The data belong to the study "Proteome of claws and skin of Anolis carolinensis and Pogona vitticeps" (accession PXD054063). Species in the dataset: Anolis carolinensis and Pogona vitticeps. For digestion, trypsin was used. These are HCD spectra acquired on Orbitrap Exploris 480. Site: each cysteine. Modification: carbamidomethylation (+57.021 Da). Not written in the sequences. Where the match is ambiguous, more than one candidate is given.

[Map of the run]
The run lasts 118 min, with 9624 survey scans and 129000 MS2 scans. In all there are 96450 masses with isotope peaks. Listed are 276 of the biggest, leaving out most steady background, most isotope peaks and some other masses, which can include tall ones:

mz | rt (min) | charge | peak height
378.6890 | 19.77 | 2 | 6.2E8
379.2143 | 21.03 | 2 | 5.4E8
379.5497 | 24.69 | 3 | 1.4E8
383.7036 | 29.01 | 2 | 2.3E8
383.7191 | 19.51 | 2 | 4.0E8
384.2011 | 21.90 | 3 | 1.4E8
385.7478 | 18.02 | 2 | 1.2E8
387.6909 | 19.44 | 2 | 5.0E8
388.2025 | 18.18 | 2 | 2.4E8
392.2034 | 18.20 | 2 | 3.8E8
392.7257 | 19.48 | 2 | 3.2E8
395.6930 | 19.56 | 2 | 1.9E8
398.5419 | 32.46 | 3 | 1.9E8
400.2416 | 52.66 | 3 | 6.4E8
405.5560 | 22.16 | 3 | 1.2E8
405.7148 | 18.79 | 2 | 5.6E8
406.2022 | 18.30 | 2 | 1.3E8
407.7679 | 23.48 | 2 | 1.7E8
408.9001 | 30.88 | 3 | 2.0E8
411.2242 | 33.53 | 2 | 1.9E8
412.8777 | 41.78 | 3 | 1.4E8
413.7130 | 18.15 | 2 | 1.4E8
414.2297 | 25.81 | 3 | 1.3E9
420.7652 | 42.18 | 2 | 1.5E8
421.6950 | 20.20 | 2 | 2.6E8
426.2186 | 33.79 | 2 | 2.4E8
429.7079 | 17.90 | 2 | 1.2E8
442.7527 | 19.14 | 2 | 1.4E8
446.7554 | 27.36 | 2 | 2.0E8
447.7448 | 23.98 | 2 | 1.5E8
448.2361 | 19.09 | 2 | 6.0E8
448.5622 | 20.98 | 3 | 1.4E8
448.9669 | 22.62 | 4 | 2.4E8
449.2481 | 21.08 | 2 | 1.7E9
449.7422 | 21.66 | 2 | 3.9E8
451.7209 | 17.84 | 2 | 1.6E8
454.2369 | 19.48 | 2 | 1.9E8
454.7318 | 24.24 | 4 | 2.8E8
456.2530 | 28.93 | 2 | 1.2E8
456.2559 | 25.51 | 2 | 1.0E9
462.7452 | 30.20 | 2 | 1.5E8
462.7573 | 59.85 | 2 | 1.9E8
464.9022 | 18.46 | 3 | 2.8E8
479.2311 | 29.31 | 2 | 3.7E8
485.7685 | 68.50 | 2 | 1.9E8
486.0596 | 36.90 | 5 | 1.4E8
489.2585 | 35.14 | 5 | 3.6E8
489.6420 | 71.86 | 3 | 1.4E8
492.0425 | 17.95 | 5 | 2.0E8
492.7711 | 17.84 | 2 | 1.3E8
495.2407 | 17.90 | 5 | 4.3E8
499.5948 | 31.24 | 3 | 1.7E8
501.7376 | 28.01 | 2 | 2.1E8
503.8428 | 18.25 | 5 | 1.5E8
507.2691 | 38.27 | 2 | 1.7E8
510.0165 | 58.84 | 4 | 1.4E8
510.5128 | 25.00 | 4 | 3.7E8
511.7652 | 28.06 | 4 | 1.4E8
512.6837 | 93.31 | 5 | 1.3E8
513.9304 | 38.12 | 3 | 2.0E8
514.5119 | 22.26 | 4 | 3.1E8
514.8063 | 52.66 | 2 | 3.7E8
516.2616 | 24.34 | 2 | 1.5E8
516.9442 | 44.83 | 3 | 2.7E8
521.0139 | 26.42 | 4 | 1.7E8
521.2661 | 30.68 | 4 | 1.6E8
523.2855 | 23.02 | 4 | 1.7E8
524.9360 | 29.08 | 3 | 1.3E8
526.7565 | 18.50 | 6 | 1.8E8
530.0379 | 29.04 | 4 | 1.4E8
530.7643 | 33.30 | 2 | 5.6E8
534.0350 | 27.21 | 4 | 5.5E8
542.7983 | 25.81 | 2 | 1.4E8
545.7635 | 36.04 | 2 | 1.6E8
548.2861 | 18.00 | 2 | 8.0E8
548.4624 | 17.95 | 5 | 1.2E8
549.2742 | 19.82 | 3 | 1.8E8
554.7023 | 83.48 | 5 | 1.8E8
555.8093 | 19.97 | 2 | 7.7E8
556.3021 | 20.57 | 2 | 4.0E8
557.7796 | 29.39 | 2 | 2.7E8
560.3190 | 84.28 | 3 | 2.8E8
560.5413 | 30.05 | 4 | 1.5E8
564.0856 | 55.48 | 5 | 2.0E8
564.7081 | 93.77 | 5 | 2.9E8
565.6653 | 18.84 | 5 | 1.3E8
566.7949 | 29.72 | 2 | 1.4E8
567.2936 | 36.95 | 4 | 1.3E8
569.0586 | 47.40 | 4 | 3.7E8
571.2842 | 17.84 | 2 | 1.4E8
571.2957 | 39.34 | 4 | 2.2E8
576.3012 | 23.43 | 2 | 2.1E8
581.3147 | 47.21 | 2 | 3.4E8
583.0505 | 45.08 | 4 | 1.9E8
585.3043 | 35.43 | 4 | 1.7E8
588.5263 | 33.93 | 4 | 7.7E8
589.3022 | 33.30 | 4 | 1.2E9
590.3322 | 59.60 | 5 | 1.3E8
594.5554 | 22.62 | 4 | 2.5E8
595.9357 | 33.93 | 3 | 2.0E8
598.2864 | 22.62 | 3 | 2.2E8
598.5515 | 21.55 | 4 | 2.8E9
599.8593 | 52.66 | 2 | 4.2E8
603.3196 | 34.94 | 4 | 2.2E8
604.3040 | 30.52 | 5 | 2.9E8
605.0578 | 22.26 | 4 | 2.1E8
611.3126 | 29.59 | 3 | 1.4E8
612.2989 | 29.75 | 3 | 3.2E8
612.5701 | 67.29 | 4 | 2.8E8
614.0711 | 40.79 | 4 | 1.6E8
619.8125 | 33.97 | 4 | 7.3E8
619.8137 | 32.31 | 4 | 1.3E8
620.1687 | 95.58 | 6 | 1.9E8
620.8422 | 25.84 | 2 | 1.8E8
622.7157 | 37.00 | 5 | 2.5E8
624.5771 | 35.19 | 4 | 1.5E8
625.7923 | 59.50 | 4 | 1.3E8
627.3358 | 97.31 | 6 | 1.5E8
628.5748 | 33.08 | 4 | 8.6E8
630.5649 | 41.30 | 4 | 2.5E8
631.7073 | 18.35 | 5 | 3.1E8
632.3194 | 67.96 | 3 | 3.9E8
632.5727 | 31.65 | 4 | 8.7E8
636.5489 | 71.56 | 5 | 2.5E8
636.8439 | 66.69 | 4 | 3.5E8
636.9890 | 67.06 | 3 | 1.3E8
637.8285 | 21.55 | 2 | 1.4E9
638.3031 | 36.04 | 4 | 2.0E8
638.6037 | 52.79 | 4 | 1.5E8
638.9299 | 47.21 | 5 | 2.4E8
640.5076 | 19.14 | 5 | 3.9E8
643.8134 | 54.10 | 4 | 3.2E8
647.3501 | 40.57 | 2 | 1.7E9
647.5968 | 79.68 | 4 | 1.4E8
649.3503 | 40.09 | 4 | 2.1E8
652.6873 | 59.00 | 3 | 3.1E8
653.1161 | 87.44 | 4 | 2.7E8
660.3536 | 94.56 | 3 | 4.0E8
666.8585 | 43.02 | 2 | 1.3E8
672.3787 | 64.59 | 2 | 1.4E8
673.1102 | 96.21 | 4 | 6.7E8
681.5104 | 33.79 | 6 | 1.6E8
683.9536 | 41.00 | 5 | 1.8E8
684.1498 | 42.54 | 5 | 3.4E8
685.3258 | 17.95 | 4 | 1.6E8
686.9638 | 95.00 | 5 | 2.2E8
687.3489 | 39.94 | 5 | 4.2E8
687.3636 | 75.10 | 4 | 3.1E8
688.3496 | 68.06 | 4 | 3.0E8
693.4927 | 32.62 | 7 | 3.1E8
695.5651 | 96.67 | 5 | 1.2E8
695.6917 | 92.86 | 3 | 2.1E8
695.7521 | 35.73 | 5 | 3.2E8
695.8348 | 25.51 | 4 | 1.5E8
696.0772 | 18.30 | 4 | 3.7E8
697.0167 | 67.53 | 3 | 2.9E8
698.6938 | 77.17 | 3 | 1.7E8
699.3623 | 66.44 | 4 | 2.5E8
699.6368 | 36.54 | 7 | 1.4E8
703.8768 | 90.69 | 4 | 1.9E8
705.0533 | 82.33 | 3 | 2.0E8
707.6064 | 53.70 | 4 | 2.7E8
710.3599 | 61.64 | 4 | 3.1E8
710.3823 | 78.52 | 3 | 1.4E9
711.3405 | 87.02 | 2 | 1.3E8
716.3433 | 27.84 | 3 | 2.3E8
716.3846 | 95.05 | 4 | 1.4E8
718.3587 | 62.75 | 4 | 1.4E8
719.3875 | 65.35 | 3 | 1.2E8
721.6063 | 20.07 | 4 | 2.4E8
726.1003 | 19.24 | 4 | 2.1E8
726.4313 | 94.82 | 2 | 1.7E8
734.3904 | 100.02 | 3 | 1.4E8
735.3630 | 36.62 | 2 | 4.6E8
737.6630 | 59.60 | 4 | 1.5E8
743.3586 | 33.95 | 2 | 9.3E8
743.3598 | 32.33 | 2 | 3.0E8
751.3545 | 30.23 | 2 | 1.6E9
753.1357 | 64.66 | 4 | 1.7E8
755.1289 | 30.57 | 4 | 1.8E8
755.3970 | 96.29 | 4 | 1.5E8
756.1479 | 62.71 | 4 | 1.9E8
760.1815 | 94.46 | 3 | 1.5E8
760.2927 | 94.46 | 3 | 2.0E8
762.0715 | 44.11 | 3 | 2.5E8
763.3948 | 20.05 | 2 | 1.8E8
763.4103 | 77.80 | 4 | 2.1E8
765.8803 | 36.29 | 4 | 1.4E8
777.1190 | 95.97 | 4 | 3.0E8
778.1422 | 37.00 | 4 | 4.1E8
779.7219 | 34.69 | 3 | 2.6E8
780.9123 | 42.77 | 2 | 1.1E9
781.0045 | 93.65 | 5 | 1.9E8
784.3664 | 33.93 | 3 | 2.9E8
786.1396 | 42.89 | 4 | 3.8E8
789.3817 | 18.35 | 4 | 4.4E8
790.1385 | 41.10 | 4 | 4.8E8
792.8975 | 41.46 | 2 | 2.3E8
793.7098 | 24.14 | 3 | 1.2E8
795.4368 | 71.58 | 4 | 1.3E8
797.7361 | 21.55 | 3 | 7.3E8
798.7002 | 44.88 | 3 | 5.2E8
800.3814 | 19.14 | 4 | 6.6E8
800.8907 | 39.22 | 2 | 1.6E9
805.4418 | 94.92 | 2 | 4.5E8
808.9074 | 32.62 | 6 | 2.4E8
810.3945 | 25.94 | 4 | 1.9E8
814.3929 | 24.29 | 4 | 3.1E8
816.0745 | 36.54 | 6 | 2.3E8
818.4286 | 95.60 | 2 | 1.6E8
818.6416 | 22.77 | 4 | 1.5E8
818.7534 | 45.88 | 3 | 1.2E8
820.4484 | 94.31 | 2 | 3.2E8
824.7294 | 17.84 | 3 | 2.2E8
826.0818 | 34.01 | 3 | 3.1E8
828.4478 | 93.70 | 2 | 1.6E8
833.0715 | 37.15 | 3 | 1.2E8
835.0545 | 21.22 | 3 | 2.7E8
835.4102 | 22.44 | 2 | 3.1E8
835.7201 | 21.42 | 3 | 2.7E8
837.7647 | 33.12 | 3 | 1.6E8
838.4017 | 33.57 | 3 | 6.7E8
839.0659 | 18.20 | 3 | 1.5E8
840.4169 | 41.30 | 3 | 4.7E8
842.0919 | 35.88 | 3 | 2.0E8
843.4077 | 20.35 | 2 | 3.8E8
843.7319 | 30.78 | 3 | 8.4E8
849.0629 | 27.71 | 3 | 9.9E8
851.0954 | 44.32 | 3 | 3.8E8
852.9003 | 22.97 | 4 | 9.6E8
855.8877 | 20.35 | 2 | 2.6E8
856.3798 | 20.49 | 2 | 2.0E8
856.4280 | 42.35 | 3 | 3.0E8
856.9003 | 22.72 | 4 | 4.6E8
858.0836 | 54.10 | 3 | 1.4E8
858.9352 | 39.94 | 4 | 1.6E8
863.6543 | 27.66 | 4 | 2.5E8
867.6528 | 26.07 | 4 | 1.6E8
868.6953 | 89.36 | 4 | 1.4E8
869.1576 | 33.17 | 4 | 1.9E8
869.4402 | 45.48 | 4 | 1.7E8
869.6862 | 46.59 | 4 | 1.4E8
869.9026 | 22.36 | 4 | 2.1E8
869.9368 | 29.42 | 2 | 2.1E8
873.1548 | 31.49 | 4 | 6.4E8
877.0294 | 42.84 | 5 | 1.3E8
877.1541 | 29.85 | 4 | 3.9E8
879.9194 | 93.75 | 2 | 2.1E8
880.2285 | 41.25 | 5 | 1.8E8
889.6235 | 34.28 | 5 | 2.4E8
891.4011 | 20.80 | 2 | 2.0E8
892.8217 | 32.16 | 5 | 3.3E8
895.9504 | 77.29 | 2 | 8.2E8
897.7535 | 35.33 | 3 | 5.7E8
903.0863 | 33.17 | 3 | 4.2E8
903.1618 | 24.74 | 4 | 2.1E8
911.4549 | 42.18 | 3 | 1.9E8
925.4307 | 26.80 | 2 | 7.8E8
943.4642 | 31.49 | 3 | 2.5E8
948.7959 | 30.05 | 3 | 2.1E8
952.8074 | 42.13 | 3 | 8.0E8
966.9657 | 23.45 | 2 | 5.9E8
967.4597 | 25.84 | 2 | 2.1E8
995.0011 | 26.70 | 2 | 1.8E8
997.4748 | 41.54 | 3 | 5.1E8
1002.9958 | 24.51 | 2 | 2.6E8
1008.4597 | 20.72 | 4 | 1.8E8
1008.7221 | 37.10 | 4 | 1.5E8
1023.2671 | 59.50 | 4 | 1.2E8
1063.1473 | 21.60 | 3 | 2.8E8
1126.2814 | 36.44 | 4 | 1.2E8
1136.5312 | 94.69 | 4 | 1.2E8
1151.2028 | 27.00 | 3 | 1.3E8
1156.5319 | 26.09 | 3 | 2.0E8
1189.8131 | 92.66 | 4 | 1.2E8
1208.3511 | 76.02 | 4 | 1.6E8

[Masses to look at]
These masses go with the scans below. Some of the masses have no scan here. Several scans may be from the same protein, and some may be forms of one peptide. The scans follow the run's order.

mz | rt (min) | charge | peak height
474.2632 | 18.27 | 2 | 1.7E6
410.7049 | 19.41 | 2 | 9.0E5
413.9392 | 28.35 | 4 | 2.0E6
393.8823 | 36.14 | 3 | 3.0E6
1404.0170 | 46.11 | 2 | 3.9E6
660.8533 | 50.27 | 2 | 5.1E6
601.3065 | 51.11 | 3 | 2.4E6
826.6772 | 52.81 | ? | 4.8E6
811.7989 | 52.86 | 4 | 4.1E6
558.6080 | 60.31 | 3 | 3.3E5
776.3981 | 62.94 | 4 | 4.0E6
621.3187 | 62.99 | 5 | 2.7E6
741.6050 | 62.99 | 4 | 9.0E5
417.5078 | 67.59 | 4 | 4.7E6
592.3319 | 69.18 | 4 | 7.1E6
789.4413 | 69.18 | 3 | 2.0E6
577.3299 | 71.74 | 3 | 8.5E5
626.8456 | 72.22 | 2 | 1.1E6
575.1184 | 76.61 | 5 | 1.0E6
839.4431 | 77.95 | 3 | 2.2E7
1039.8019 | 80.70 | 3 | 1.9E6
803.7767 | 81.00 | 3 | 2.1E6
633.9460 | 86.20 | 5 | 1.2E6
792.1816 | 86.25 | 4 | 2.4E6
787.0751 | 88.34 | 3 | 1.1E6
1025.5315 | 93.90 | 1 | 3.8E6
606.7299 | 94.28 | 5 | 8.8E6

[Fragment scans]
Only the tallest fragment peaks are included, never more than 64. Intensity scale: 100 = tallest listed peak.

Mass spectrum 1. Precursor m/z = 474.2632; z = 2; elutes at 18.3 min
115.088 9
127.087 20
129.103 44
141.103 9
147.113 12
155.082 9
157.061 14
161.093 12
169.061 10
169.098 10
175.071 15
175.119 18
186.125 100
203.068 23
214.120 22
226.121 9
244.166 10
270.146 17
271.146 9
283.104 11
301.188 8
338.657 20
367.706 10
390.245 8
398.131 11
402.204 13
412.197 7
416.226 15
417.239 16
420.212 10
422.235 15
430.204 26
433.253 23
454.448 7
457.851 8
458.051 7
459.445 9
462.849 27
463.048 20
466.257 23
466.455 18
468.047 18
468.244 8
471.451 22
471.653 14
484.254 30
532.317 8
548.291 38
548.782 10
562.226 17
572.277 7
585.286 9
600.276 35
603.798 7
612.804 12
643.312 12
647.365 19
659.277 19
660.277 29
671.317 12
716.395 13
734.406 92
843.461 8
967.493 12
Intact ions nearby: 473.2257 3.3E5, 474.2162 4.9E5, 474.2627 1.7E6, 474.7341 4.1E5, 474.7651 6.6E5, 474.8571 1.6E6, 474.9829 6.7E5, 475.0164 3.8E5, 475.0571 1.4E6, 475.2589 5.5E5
Putative IDs:
- NVSVKEGSK, 80%
Explained peaks: 186.125 -> a2, 734.406 -> y7, 129.103 -> y1-H2O, 214.120 -> b2, 647.365 -> y6, 417.239 -> y8 2+, 402.204 -> y4-H2O, 716.395 -> y7-H2O, 147.113 -> y1, 420.212 -> y4, 367.706 -> y7 2+

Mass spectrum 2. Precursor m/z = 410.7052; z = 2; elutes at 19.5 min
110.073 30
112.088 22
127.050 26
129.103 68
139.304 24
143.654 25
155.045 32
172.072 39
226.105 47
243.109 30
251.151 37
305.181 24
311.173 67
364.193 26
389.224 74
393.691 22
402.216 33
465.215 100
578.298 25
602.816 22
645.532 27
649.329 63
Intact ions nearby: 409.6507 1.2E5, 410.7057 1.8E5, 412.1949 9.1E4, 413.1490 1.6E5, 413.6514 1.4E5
Putative IDs:
- GNAICSAK, 99%
Explained peaks: 465.215 -> y4, 129.103 -> y1-H2O, 649.329 -> y6, 172.072 -> b2, 155.045 -> b2-NH3, 243.109 -> b3, 578.298 -> y5, 305.181 -> y3

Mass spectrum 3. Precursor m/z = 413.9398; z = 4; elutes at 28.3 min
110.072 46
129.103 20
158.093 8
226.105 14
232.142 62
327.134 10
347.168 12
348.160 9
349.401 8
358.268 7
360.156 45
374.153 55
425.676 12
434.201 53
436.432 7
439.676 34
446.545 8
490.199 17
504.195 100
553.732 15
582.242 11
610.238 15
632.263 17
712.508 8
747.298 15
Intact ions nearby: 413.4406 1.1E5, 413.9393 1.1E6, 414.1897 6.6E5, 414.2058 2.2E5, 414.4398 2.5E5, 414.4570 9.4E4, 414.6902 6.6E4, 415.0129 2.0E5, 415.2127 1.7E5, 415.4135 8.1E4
Putative IDs:
- HGDHYHMEVLSDGR, 99%
Explained peaks: 504.195 -> b8 2+, 232.142 -> y2, 374.153 -> b6 2+, 434.201 -> y4, 110.072 -> imm(H), 439.676 -> b7 2+, 553.732 -> b9 2+, 610.238 -> b5, 747.298 -> b6, 347.168 -> y3, 582.242 -> a5, 158.093 -> y1-NH3

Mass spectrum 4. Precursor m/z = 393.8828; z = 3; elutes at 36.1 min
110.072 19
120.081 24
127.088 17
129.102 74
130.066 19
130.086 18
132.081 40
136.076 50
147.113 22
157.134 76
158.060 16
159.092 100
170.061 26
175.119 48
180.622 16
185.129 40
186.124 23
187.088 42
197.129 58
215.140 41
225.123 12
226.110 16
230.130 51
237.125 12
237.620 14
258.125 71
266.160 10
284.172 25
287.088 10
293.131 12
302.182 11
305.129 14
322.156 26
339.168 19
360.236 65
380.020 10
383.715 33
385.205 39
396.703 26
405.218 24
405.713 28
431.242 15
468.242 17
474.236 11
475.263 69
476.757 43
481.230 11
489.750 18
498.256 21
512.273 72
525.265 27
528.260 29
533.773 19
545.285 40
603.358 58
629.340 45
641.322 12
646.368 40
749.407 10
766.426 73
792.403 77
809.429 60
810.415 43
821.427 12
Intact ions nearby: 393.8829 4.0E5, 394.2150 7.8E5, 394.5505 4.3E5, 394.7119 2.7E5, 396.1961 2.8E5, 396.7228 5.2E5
Putative IDs:
- (carb)-IAWYKDGKR, 55%
- IAWYK(carb)DGKR, 25%
Explained peaks, assuming the first: 159.092 -> imm(W), 129.102 -> a1, 766.426 -> y6, 512.273 -> y8 2+, 475.263 -> y4, 360.236 -> y3, 603.358 -> y5, 136.076 -> imm(Y), 175.119 -> y1, 476.757 -> y7 2+, 383.715 -> y6 2+, 468.242 -> y7-NH3 2+, 180.622 -> y3 2+, 302.182 -> y5 2+

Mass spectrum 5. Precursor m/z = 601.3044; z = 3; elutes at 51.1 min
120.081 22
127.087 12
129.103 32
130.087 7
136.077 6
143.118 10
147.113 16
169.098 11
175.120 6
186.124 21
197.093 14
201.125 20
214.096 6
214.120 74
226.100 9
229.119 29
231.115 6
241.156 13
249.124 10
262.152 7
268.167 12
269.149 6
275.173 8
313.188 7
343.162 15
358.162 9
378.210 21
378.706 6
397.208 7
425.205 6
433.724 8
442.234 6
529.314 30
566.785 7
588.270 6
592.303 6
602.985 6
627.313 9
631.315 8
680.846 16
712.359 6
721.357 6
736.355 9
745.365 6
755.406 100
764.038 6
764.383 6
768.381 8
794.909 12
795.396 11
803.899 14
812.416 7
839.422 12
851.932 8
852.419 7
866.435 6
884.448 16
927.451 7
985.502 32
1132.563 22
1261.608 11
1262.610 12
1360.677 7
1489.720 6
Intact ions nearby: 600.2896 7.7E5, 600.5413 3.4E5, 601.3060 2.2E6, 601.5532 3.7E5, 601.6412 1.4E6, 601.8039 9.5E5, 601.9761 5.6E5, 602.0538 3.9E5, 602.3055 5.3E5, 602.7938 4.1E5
Putative IDs:
- VNVEVEFTEPEPERK, 99%
Explained peaks: 755.406 -> y6, 214.120 -> b2, 129.103 -> y1-H2O, 985.502 -> y8, 529.314 -> y4, 229.119 -> VE internal, 120.081 -> imm(F), 1132.563 -> y9, 186.124 -> a2, 378.210 -> y6 2+, 201.125 -> VE-CO internal, 147.113 -> y1, 680.846 -> y11 2+, 884.448 -> y7, 343.162 -> NVE internal, 197.093 -> b2-NH3, 794.909 -> y13 2+, 1262.610 -> y10 iso1, 1261.608 -> y10, 249.124 -> FT internal, 358.162 -> EVE internal, 736.355 -> y12-H2O 2+, 631.315 -> y10 2+, 433.724 -> y7-H2O 2+, 851.932 -> y14 2+, 566.785 -> y9 2+, 130.087 -> y1-NH3, 1360.677 -> y11, 313.188 -> b3, 442.234 -> b4, 231.115 -> FT-H2O internal, 745.365 -> y12 2+, 866.435 -> y7-H2O, 1489.720 -> y12, 425.205 -> b4-NH3

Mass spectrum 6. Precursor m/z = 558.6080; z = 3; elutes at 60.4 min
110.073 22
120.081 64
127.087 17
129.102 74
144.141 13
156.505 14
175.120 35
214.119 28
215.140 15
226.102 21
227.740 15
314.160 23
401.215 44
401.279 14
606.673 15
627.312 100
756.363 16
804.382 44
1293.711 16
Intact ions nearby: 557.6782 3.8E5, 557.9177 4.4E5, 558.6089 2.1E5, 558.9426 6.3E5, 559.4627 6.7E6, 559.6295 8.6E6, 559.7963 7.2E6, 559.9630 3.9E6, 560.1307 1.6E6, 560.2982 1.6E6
Against scan 5, this peptide measures about 128.09 Da lighter. Shared peaks include that scan's b2. Shifted by that mass, divided by the ion's charge: scan 5's y4 to 401.215 (y3 here), y6 to 627.312 (y5 here), y6 2+ to 314.160 (y5 2+ here).
Putative IDs:
- VNVEVEFTEPEPER, 90%
Explained peaks: 627.312 -> y5, 120.081 -> imm(F), 401.215 -> y3, 175.120 -> y1, 214.119 -> b2, 314.160 -> y5 2+

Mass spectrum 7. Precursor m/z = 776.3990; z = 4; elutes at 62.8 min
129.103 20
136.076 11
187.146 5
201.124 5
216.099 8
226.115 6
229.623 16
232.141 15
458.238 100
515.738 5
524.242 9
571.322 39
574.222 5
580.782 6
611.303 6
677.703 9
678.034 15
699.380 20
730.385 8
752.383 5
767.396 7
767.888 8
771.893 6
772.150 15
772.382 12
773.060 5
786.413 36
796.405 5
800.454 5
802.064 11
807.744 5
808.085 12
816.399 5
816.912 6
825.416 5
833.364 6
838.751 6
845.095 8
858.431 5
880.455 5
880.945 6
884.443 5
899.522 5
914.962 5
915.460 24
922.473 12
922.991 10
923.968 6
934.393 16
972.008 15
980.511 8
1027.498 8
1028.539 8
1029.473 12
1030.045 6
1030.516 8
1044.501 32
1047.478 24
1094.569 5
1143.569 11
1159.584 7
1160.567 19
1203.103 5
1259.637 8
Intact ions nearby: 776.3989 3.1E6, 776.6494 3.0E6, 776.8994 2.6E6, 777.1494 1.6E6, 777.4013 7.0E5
Putative IDs:
- YGTDHTSATLIVKDEKSLVEESQLPEGR, 99%
Explained peaks: 458.238 -> y4, 571.322 -> y5, 786.413 -> y7, 1044.501 -> y9, 915.460 -> y8, 1047.478 -> b10, 699.380 -> y6, 1160.567 -> b11, 229.623 -> y4 2+, 934.393 -> b9, 772.150 -> p-NH3 4+, 972.008 -> y17 2+, 232.141 -> y2, 1029.473 -> b10-H2O, 922.473 -> y16 2+, 1143.569 -> y10, 136.076 -> imm(Y), 802.064 -> b22 3+, 524.242 -> b10 2+, 1259.637 -> b12, 980.511 -> b18 2+, 216.099 -> SQ internal, 771.893 -> p-H2O 4+, 1030.045 -> b19 2+, 923.968 -> b17 2+, 580.782 -> b11 2+, 914.962 -> b17-H2O 2+, 773.060 -> b21 3+, 858.431 -> y15 2+, 880.455 -> b16 2+, 201.124 -> SL internal, 816.399 -> b15 2+, 574.222 -> b5, 1094.569 -> b20 2+

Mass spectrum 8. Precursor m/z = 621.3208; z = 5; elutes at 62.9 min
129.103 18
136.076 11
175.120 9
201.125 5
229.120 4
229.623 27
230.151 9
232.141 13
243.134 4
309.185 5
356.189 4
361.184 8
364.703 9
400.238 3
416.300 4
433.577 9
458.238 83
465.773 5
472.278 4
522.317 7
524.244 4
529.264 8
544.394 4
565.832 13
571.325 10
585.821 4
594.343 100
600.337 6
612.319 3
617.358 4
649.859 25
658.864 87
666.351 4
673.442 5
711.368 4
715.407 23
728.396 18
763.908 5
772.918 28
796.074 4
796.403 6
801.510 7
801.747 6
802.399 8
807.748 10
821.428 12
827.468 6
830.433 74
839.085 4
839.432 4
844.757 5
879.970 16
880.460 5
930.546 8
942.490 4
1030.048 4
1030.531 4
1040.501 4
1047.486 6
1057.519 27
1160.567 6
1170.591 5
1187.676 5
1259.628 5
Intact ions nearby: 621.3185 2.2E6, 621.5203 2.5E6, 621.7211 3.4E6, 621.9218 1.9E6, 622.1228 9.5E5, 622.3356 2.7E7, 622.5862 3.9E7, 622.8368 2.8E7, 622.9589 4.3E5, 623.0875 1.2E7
The same neutral mass as scan 7, at another charge and at about the same time. The peaks in common include that scan's b11, b12, b16 2+, b19 2+, y2, y4, y4 2+ and y5.
Putative IDs:
- YGTDHTSATLIVKDEKSLVEESQLPEGR, 90%
Explained peaks: 458.238 -> y4, 229.623 -> y4 2+, 232.141 -> y2, 136.076 -> imm(Y), 571.325 -> y5, 175.120 -> y1, 361.184 -> y3, 1047.486 -> b10, 1160.567 -> b11, 880.460 -> b16 2+, 844.757 -> b23 3+, 1259.628 -> b12, 524.244 -> b10 2+, 1030.048 -> b19 2+

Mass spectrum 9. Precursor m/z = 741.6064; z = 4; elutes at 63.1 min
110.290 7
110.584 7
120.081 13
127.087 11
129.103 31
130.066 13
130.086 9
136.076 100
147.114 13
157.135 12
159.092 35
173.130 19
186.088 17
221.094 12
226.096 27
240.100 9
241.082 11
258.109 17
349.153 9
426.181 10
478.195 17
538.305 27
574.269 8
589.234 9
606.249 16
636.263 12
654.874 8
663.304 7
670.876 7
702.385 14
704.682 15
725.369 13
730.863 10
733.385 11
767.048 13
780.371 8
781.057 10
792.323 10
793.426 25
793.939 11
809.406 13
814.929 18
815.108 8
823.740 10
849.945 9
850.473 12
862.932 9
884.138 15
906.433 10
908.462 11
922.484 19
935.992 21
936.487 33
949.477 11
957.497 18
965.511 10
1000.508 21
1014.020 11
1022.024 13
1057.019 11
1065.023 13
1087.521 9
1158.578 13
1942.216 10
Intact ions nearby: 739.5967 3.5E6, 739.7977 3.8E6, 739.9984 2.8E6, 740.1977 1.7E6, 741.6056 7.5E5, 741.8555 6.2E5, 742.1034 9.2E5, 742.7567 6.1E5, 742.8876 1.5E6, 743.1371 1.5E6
Putative IDs:
- YGQEQWEEGDLYDKEKQQK(carb)PFFK, 75%
- YGQEQWEEGDLYDK(carb)EKQQKPFFK, 5%
- YGQEQWEEGDLYDKEK(carb)QQKPFFK, 5%
Explained peaks, assuming the first: 136.076 -> imm(Y), 159.092 -> imm(W), 129.103 -> y1-H2O, 538.305 -> y4, 957.497 -> y15 2+, 814.929 -> y12 2+, 478.195 -> b4, 606.249 -> b5, 147.114 -> y1, 1022.024 -> y16 2+, 120.081 -> imm(F), 221.094 -> b2, 733.385 -> y11 2+, 792.323 -> b6, 965.511 -> y7, 589.234 -> b5-NH3, 130.086 -> y1-NH3, 349.153 -> b3

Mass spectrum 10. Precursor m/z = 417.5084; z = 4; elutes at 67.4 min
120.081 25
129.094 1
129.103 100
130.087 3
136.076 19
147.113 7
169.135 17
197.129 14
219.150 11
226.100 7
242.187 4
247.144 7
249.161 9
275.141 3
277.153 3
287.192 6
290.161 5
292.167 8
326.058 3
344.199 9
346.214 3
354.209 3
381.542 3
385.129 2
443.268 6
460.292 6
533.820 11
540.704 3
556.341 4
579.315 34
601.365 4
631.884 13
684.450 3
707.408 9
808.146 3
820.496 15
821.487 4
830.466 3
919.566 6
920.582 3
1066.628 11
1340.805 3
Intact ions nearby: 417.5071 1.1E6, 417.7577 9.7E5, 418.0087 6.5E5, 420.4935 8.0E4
Putative IDs:
- LYKPVFVLKPTSFK, 99%
Explained peaks: 129.103 -> y1-H2O, 579.315 -> y5, 120.081 -> imm(F), 136.076 -> imm(Y), 169.135 -> PV-CO internal, 820.496 -> y7, 197.129 -> PV internal, 631.884 -> y11 2+, 219.150 -> VF-CO internal, 533.820 -> y9 2+, 1066.628 -> y9, 249.161 -> a2, 344.199 -> PVF internal, 707.408 -> y6, 292.167 -> YK internal, 247.144 -> VF internal, 147.113 -> y1, 443.268 -> PVFV internal, 460.292 -> y8 2+, 919.566 -> y8, 290.161 -> y5 2+, 242.187 -> LK internal, 601.365 -> b5, 556.341 -> p 3+, 277.153 -> b2, 354.209 -> y6 2+, 130.087 -> y1-NH3, 346.214 -> VFV internal, 684.450 -> PVFVLK internal

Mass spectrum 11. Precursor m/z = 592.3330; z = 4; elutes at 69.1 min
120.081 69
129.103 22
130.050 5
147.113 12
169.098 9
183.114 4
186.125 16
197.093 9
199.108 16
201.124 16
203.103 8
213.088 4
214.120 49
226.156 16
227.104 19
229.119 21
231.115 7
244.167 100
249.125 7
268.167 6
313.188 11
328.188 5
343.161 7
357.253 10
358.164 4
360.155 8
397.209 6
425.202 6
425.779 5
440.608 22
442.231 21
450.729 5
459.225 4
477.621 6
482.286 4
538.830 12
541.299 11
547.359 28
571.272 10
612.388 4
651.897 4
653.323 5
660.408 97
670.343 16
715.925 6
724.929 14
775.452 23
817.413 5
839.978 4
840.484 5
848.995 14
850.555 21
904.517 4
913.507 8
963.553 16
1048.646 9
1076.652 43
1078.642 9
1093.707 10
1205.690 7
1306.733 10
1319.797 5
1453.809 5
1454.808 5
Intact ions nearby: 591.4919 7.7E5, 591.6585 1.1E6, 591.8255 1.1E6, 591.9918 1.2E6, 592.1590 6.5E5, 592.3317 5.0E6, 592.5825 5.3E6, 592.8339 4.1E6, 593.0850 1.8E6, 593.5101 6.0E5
Compared with scan 5, this peptide measures about 564.41 Da heavier. Recurring here: that scan's b2, b3, b4 and y1. Shifted by that mass, divided by the ion's charge: scan 5's y4 to 1093.707 (y9 here), y6 to 1319.797 (y11 here), y6 2+ to 660.408 (y11 2+ here), y9 2+ to 848.995 (y14 2+ here), y10 2+ to 913.507 (y15 2+ here).
Putative IDs:
- VNVEVEFTEPEPERKLIIPK, 99%
Explained peaks: 244.167 -> y2, 660.408 -> y11 2+, 120.081 -> imm(F), 214.120 -> b2, 547.359 -> y9 2+, 775.452 -> y13 2+, 440.608 -> y11 3+, 129.103 -> y1-H2O, 442.231 -> b4, 229.119 -> VE internal, 227.104 -> EP internal, 670.343 -> b6, 226.156 -> y2-H2O, 186.125 -> a2, 199.108 -> EP-CO internal, 201.124 -> VE-CO internal, 724.929 -> y12 2+, 848.995 -> y14 2+, 147.113 -> y1, 541.299 -> b5, 313.188 -> b3, 357.253 -> y3, 1093.707 -> y9, 197.093 -> b2-NH3, 913.507 -> y15 2+, 343.161 -> NVE internal, 231.115 -> FT-H2O internal, 249.125 -> FT internal, 715.925 -> y12-H2O 2+, 425.202 -> b4-NH3, 1319.797 -> y11, 840.484 -> y14-H2O 2+ iso1, 328.188 -> VEV internal, 653.323 -> b6-NH3, 817.413 -> b7, 651.897 -> y11-NH3 2+, 358.164 -> EVE internal, 839.978 -> y14-H2O 2+

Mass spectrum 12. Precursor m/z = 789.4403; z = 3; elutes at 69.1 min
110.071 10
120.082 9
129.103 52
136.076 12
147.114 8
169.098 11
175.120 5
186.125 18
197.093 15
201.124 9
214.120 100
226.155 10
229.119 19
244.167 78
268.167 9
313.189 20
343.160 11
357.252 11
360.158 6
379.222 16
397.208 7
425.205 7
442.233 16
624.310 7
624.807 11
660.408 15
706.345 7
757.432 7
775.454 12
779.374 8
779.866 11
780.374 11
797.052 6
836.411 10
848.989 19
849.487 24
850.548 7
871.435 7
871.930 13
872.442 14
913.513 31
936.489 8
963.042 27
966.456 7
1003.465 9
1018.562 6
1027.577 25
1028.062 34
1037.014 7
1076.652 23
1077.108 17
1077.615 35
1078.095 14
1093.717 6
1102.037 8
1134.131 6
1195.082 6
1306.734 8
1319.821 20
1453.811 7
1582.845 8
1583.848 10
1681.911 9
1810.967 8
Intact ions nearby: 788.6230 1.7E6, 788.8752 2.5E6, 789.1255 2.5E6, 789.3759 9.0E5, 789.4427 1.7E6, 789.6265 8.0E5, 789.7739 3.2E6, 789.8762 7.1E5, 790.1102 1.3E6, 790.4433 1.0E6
Same neutral mass as scan 11, in a different charge state and at about the same time. The peaks in common include scan 11's y2, y3, y9, y11, y11 2+, y13 2+, y14 2+ and y15 2+.
Putative IDs:
- VNVEVEFTEPEPERKLIIPK, 99%
Explained peaks: 214.120 -> b2, 244.167 -> y2, 129.103 -> y1-H2O, 1077.615 -> y18 2+ iso1, 913.513 -> y15 2+, 963.042 -> y16 2+, 1027.577 -> y17 2+, 849.487 -> y14 2+ iso1, 313.189 -> b3, 1319.821 -> y11, 848.989 -> y14 2+, 229.119 -> VE internal, 186.125 -> a2, 1077.108 -> y18 2+, 442.233 -> b4, 660.408 -> y11 2+, 197.093 -> b2-NH3, 775.454 -> y13 2+, 357.252 -> y3, 226.155 -> y2-H2O, 201.124 -> VE-CO internal, 120.082 -> imm(F), 147.114 -> y1, 425.205 -> b4-NH3, 1018.562 -> y17-H2O 2+, 1134.131 -> y19 2+, 1093.717 -> y9

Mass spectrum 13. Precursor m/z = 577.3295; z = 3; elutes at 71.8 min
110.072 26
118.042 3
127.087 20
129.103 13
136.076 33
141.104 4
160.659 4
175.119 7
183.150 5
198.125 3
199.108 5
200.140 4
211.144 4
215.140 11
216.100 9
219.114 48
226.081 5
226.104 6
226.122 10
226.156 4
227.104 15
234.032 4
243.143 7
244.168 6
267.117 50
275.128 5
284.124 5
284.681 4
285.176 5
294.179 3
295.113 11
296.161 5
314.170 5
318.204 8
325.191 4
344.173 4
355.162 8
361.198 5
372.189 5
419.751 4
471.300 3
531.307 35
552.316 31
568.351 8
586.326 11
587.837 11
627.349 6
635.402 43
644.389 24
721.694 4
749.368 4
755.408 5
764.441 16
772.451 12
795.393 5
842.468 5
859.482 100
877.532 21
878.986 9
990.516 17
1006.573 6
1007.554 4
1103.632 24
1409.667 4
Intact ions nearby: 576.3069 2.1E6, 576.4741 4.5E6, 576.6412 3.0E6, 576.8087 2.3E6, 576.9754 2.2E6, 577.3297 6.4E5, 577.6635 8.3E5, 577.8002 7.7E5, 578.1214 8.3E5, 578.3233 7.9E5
Putative IDs:
- AK(carb)EIAAPELEPLHLR, 65%
- (carb)-AKEIAAPELEPLHLR, 20%
Explained peaks, assuming the first: 635.402 -> y5, 552.316 -> y9 2+, 110.072 -> imm(H), 1103.632 -> y9, 877.532 -> y7, 764.441 -> y6, 587.837 -> y10 2+, 226.122 -> b2-NH3, 318.204 -> y5 2+, 355.162 -> b3-NH3, 175.119 -> y1, 243.143 -> b2, 627.349 -> b6, 1006.573 -> y8, 372.189 -> b3, 296.161 -> EIA-H2O internal, 314.170 -> EIA internal

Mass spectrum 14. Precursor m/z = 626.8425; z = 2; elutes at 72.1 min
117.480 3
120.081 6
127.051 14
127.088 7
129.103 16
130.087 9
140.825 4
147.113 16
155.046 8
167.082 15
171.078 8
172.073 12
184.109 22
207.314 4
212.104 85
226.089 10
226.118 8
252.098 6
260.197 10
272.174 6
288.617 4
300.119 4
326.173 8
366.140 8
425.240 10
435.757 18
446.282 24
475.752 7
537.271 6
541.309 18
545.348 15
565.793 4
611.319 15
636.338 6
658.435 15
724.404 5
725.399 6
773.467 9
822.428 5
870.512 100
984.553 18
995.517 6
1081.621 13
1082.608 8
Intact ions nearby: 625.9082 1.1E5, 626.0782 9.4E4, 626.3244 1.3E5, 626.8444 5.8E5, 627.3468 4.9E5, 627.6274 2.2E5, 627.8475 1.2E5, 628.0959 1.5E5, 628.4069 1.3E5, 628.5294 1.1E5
Putative IDs:
- GNPNPDIVWLK, 99%
Explained peaks: 870.512 -> y7, 212.104 -> NP internal, 446.282 -> y3, 184.109 -> NP-CO internal, 541.309 -> y9 2+, 984.553 -> y8, 435.757 -> y7 2+, 147.113 -> y1, 129.103 -> y1-H2O, 611.319 -> PDIVW internal, 658.435 -> y5, 545.348 -> y4, 1081.621 -> y9, 172.073 -> b2, 260.197 -> y2, 425.240 -> PDIV internal, 130.087 -> y1-NH3, 773.467 -> y6, 326.173 -> PDI internal, 366.140 -> b4-NH3, 155.046 -> b2-NH3, 636.338 -> PNPDIV internal, 252.098 -> b3-NH3, 537.271 -> PNPDI internal, 724.404 -> PDIVWL internal

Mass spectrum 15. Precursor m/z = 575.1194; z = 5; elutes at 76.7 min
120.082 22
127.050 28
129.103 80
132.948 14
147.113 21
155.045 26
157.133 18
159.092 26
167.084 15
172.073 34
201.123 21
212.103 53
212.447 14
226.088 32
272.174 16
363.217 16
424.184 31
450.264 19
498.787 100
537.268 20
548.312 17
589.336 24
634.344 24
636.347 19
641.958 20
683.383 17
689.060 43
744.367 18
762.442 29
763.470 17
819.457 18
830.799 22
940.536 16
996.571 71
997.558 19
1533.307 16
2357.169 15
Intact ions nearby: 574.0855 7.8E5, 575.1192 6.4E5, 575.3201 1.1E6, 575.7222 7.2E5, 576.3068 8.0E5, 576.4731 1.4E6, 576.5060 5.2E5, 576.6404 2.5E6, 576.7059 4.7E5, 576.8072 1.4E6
Putative IDs:
- GNPNPDIVWLKNSDIIVPHKYPNIK, 90%
Explained peaks: 498.787 -> y8 2+, 129.103 -> y1-H2O, 996.571 -> y8, 212.103 -> NP internal, 689.060 -> y17 3+, 172.073 -> b2, 424.184 -> PNPD internal, 762.442 -> y6, 155.045 -> b2-NH3, 159.092 -> imm(W), 589.336 -> y15 3+, 634.344 -> y5, 147.113 -> y1, 537.268 -> PNPDI internal, 450.264 -> y7 2+, 819.457 -> y14 2+, 548.312 -> y9 2+, 363.217 -> PHK internal

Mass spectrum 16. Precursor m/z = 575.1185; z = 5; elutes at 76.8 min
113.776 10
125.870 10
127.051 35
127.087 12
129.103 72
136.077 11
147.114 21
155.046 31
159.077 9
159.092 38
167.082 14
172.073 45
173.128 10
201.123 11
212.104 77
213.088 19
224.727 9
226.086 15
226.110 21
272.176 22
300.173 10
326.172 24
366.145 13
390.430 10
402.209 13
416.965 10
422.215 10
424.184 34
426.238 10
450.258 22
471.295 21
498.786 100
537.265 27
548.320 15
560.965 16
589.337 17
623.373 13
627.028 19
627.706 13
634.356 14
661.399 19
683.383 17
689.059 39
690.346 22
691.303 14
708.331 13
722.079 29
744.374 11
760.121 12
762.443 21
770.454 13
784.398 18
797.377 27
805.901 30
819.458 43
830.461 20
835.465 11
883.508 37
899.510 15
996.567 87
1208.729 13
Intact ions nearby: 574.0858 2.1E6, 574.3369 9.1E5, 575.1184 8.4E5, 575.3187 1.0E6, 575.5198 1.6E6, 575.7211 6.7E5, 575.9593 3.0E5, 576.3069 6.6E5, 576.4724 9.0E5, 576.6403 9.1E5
Same precursor as scan 15 and at about the same time. The peaks in common include scan 15's y6, y7 2+, y8, y8 2+, y9 2+, y14 2+, y15 3+ and y17 3+.
Putative IDs:
- GNPNPDIVWLKNSDIIVPHKYPNIK, 99%
Explained peaks: 498.786 -> y8 2+, 996.567 -> y8, 212.104 -> NP internal, 129.103 -> y1-H2O, 172.073 -> b2, 819.458 -> y14 2+, 689.059 -> y17 3+, 159.092 -> imm(W), 883.508 -> y15 2+, 424.184 -> PNPD internal, 155.046 -> b2-NH3, 722.079 -> y18 3+, 537.265 -> PNPDI internal, 326.172 -> PDI internal, 450.258 -> y7 2+, 272.176 -> WL-CO internal, 762.443 -> y6, 147.114 -> y1, 471.295 -> y4, 830.461 -> y21 3+, 627.028 -> y16 3+, 213.088 -> PD internal, 661.399 -> y11 2+, 589.337 -> y15 3+, 899.510 -> y7, 548.320 -> y9 2+, 634.356 -> y5, 691.303 -> b7-NH3, 366.145 -> b4-NH3, 1208.729 -> y10, 708.331 -> b7, 136.077 -> imm(Y), 300.173 -> WL internal

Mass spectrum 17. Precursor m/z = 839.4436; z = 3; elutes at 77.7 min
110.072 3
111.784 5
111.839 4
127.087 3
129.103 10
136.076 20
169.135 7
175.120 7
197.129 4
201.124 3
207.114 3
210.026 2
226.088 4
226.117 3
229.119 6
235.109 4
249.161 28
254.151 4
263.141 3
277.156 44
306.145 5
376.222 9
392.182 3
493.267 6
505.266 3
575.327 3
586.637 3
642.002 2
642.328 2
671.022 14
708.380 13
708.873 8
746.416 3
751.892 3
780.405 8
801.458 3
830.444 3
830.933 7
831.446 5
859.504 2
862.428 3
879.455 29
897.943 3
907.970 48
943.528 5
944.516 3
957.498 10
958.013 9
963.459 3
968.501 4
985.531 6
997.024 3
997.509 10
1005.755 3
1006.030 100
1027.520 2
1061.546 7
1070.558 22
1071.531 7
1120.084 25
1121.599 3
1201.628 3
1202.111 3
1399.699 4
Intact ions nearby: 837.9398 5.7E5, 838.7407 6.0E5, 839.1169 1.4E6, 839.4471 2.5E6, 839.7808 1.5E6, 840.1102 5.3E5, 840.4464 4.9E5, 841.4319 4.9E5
Putative IDs:
- LYVEPVGPTGSPGYIPSPEMIRR via the M+1 peak, 99%
Explained peaks: 1006.030 -> y19 2+, 907.970 -> y17 2+, 277.156 -> b2, 879.455 -> y16 2+, 249.161 -> a2, 1120.084 -> y21 2+, 1070.558 -> y20 2+, 136.076 -> imm(Y), 708.380 -> y12 2+, 957.498 -> y18 2+, 997.509 -> y19-NH3 2+, 376.222 -> b3, 780.405 -> y14 2+, 169.135 -> PV-CO internal, 830.933 -> y15 2+, 1061.546 -> y20-H2O 2+, 175.120 -> y1, 493.267 -> y8 2+, 985.531 -> y8, 229.119 -> VE internal, 968.501 -> y8-NH3, 197.129 -> PV internal, 1399.699 -> b14-H2O, 254.151 -> PVG internal, 751.892 -> y13 2+, 997.024 -> y19-H2O 2+, 505.266 -> b4, 392.182 -> YVE internal, 1201.628 -> y22 2+, 263.141 -> YV internal, 201.124 -> VE-CO internal

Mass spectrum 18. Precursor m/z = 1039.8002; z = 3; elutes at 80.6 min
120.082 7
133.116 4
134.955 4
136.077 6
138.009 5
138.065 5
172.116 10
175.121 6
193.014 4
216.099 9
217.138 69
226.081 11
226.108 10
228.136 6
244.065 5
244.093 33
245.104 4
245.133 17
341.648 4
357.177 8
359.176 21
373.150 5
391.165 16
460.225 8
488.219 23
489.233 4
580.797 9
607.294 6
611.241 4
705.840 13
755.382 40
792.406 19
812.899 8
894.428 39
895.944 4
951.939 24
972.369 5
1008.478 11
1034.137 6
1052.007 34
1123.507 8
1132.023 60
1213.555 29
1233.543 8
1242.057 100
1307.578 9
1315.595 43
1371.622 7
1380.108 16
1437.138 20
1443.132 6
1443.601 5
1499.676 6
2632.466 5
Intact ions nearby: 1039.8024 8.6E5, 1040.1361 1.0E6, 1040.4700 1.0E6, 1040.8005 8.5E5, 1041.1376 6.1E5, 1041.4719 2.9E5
Putative IDs:
- MINEFGYCSLDYDVSYPRDSGVITCR, 99%
Explained peaks: 1242.057 -> y21 2+, 217.138 -> a2, 1132.023 -> y19 2+, 1315.595 -> y22 2+, 755.382 -> y13 2+, 894.428 -> y15 2+, 1052.007 -> y18 2+, 244.093 -> NE internal, 1213.555 -> y20 2+, 951.939 -> y16 2+, 488.219 -> b4, 359.176 -> b3, 1437.138 -> y24 2+, 792.406 -> y7, 245.133 -> b2, 391.165 -> NEF internal, 1380.108 -> y23 2+, 705.840 -> y12 2+, 1008.478 -> y17 2+, 226.081 -> NE-H2O internal, 580.797 -> y10 2+, 216.099 -> NE-CO internal, 1233.543 -> y21-NH3 2+, 460.225 -> a4, 1123.507 -> y19-NH3 2+, 812.899 -> y14 2+, 357.177 -> INE internal, 1371.622 -> y23-NH3 2+, 120.082 -> imm(F), 136.077 -> imm(Y), 175.121 -> y1, 228.136 -> IN internal, 1034.137 -> p-NH3 3+, 373.150 -> NEF-H2O internal

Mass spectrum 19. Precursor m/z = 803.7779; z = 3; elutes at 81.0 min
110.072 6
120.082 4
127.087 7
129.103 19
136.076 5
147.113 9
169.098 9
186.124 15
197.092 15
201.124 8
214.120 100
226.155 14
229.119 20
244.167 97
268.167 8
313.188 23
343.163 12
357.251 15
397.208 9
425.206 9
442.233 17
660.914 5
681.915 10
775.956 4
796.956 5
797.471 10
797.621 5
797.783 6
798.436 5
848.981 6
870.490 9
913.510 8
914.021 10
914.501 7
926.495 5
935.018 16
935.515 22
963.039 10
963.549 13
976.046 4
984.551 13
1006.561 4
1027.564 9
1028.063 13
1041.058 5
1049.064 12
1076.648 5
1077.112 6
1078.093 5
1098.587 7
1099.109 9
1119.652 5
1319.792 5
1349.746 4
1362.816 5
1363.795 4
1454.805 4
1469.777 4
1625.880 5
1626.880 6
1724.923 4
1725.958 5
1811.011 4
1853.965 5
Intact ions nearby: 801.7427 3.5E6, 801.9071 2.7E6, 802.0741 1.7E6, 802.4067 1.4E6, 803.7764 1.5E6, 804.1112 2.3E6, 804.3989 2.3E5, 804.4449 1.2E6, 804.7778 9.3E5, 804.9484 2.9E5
Against scan 11, this peptide measures about 43.01 Da heavier. Shared peaks include scan 11's b2, b3, b4, y1, y2 and y3. Moved by the same mass, divided by the ion's charge: that scan's y11 to 1362.816, y11 2+ to 681.915, y13 2+ to 796.956, y14 2+ to 870.490, y15 2+ to 935.018.
Putative IDs:
- VNVEVEFTEPEPERK(carb)LIIPK, 65%
Explained peaks: 214.120 -> b2, 244.167 -> y2, 313.188 -> b3, 935.515 -> y15 2+ iso1, 229.119 -> VE internal, 129.103 -> y1-H2O, 442.233 -> b4, 935.018 -> y15 2+, 186.124 -> a2, 197.092 -> b2-NH3, 357.251 -> y3, 226.155 -> y2-H2O, 984.551 -> y16 2+, 343.163 -> NVE internal, 1049.064 -> y17 2+, 681.915 -> y11 2+, 147.113 -> y1, 870.490 -> y14 2+, 425.206 -> b4-NH3, 201.124 -> VE-CO internal, 1362.816 -> y11, 926.495 -> y15-NH3 2+, 796.956 -> y13 2+, 120.082 -> imm(F)

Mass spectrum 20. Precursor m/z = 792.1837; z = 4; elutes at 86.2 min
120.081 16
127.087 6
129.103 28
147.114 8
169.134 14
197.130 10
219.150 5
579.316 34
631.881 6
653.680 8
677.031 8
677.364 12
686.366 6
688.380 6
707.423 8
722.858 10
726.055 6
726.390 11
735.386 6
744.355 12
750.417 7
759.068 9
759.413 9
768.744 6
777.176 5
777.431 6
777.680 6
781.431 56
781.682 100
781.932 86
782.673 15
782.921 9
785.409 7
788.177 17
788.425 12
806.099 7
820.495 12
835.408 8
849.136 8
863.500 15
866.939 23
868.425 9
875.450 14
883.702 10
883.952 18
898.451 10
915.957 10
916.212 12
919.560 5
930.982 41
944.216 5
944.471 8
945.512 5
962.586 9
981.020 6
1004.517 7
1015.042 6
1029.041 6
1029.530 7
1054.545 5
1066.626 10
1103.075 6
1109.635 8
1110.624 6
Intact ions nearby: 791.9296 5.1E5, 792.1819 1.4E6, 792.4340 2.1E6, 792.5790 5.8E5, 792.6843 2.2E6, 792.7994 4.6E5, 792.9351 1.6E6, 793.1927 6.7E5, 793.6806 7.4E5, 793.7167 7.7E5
Putative IDs:
- RLEETDEGQLERLYKPVFVLK(carb)PTSFK, 40%
Explained peaks: 930.982 -> b15 2+, 579.316 -> y5, 129.103 -> y1-H2O, 866.939 -> b14 2+, 120.081 -> imm(F), 863.500 -> y7, 744.355 -> b6, 1109.635 -> y9, 147.114 -> y1, 785.409 -> b13 2+, 750.417 -> y6, 806.099 -> b20 3+, 127.087 -> b2-NH3 2+, 1029.041 -> b17 2+, 686.366 -> b17 3+, 735.386 -> b18 3+

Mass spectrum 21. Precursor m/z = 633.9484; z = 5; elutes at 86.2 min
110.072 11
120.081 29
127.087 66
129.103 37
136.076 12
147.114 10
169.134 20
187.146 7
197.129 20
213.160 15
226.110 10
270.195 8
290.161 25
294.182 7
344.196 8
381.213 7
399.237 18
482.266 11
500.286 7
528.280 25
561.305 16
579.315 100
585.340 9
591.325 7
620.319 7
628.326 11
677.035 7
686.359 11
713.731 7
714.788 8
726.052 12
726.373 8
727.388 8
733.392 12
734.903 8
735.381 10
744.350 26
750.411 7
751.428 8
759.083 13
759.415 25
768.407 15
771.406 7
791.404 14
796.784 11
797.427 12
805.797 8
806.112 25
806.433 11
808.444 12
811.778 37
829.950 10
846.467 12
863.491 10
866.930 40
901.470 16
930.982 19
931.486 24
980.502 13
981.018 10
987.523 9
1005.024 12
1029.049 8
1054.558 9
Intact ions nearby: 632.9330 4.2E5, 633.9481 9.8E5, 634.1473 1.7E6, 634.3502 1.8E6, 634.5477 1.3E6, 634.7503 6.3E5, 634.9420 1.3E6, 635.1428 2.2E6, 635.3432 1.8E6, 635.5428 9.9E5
Relative to scan 10, the neutral mass is about 1498.70 Da heavier. Recurring here: scan 10's y1, y5 and y5 2+.
Putative IDs:
- RLEETDEGQLERLYKPVFVLK(carb)PTSFK, 90%
Explained peaks: 579.315 -> y5, 127.087 -> b2-NH3 2+, 866.930 -> b14 2+, 129.103 -> y1-H2O, 120.081 -> imm(F), 744.350 -> b6, 528.280 -> b4, 806.112 -> b20 3+, 290.161 -> y5 2+, 931.486 -> b15 2+ iso1, 169.134 -> PV-CO internal, 197.129 -> PV internal, 930.982 -> b15 2+, 399.237 -> b3, 561.305 -> y5-H2O, 213.160 -> VL internal, 768.407 -> b19 3+, 136.076 -> imm(Y), 733.392 -> y6-NH3, 846.467 -> y21 3+, 482.266 -> y4, 686.359 -> b17 3+, 735.381 -> b18 3+, 863.491 -> y7, 147.114 -> y1, 344.196 -> PVF internal, 1029.049 -> b17 2+, 270.195 -> b2, 294.182 -> y2, 381.213 -> y3, 750.411 -> y6, 500.286 -> a4

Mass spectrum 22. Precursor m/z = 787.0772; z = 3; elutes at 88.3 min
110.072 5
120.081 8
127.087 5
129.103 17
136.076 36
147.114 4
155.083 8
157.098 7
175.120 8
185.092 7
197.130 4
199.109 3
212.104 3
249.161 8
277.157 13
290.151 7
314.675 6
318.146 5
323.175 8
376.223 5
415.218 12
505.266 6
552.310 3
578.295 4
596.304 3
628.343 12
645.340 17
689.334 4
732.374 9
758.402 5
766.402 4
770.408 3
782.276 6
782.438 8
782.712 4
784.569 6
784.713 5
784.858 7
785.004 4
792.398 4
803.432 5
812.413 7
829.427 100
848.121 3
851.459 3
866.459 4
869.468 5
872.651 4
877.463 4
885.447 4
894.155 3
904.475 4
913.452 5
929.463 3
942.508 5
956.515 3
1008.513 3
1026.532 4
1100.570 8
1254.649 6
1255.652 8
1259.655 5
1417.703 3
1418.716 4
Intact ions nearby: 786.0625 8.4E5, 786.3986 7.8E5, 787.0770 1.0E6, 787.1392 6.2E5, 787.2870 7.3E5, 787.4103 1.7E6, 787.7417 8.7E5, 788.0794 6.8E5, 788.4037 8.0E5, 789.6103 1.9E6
Putative IDs:
- LYVEPVGPTGSPGYIPSPEMIR, 99%
Explained peaks: 829.427 -> y7, 136.076 -> imm(Y), 645.340 -> y5, 129.103 -> VG-CO internal, 277.157 -> b2, 415.218 -> y7 2+, 732.374 -> y6, 323.175 -> y5 2+, 1255.652 -> b13 iso1, 249.161 -> a2, 175.120 -> y1, 1100.570 -> b11, 155.083 -> GP internal, 185.092 -> SP internal, 157.098 -> VG internal, 812.413 -> y7-NH3, 1254.649 -> b13, 505.266 -> b4, 376.223 -> b3, 942.508 -> y8, 318.146 -> PGY internal, 1259.655 -> y11, 758.402 -> b7, 127.087 -> GP-CO internal, 1418.716 -> b14 iso1, 792.398 -> y15-H2O 2+, 197.130 -> PV internal, 1417.703 -> b14, 956.515 -> b9, 199.109 -> PT internal

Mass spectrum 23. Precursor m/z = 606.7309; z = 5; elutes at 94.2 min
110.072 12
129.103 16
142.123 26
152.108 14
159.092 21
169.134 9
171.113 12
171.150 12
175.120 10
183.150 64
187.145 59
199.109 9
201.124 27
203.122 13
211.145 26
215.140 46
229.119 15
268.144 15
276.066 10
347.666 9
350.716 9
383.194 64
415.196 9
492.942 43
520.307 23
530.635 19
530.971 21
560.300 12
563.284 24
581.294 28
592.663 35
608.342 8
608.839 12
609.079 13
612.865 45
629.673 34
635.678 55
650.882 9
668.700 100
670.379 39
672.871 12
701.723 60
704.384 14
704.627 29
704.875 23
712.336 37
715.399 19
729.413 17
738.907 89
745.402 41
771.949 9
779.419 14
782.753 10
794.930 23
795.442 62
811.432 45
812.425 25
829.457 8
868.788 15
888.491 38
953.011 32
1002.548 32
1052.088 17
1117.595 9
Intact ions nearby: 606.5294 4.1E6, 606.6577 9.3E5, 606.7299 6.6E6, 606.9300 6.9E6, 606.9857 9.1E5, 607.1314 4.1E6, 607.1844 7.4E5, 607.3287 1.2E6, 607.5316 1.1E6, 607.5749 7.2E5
Putative IDs:
- LTPIGDPTMVVEWLHDGKPLEAANRLR via the M+1 peak, 99%
Explained peaks: 668.700 -> y17 3+, 738.907 -> y13 2+, 183.150 -> PI-CO internal, 383.194 -> PIGD internal, 701.723 -> y18 3+, 187.145 -> a2, 635.678 -> y16 3+, 215.140 -> b2, 811.432 -> y21 3+, 612.865 -> y11 2+, 492.942 -> y13 3+, 745.402 -> y19 3+, 670.379 -> y12 2+, 888.491 -> y15 2+, 592.663 -> y15 3+, 1002.548 -> y17 2+, 953.011 -> y16 2+, 581.294 -> PIGDPT internal, 201.124 -> VE-CO internal, 211.145 -> PI internal, 520.307 -> y9 2+, 530.971 -> y14 3+ iso1, 159.092 -> imm(W), 530.635 -> y14 3+, 1052.088 -> y18 2+, 868.788 -> y23 3+, 229.119 -> VE internal, 110.072 -> imm(H), 171.113 -> IG internal, 175.120 -> y1, 1117.595 -> y19 2+, 350.716 -> y6 2+, 199.109 -> TP internal

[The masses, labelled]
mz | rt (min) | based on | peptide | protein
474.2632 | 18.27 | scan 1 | NVSVKEGSK (uncertain) | TTN, if the peptide is right
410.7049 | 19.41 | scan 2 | GNAICSAK | TTN
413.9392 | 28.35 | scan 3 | HGDHYHMEVLSDGR | TTN
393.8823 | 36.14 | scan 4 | (carb)-IAWYKDGKR (uncertain) | TTN, if the peptide is right
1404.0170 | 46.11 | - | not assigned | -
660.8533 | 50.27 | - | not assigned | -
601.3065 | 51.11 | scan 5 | VNVEVEFTEPEPERK | TTN
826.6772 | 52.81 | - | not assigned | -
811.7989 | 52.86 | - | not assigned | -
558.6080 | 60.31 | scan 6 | VNVEVEFTEPEPER | TTN
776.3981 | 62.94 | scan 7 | YGTDHTSATLIVKDEKSLVEESQLPEGR | TTN
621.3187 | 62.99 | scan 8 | YGTDHTSATLIVKDEKSLVEESQLPEGR | TTN
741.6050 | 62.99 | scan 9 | YGQEQWEEGDLYDKEKQQK(carb)PFFK (site uncertain) | TTN
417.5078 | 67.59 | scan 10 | LYKPVFVLKPTSFK | TTN
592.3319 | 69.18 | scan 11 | VNVEVEFTEPEPERKLIIPK | TTN
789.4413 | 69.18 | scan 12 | VNVEVEFTEPEPERKLIIPK | TTN
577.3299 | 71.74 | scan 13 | AK(carb)EIAAPELEPLHLR (site uncertain) | TTN
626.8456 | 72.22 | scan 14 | GNPNPDIVWLK | TTN
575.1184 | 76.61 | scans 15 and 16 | GNPNPDIVWLKNSDIIVPHKYPNIK | TTN
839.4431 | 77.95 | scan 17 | LYVEPVGPTGSPGYIPSPEMIRR via the M+1 peak | TTN
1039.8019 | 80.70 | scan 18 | MINEFGYCSLDYDVSYPRDSGVITCR | TTN
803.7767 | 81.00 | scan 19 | VNVEVEFTEPEPERK(carb)LIIPK (uncertain) | TTN, if the peptide is right
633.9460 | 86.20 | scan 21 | RLEETDEGQLERLYKPVFVLK(carb)PTSFK | TTN
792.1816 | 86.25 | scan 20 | RLEETDEGQLERLYKPVFVLK(carb)PTSFK (only a guess) | TTN, if the peptide is right
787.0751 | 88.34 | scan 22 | LYVEPVGPTGSPGYIPSPEMIR | TTN
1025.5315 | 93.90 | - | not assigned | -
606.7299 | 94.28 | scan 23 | LTPIGDPTMVVEWLHDGKPLEAANRLR via the M+1 peak | TTN

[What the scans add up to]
- Scans 2, 3, 5, 6, 7, 8, 9, 10, 11, 12, 13, 14, 15, 16, 17, 18, 21, 22 and 23: 16 peptides of Titin (TTN, A0ABM5EUM0). These scans cover residues 1296-1309, 1334-1364, 1389-1414, 1528-1552, 1592-1611, 1616-1653, 1673-1725 and 1730-1757 of its 35318 residues. Scans 1, 4, 19 and 20 may belong here too.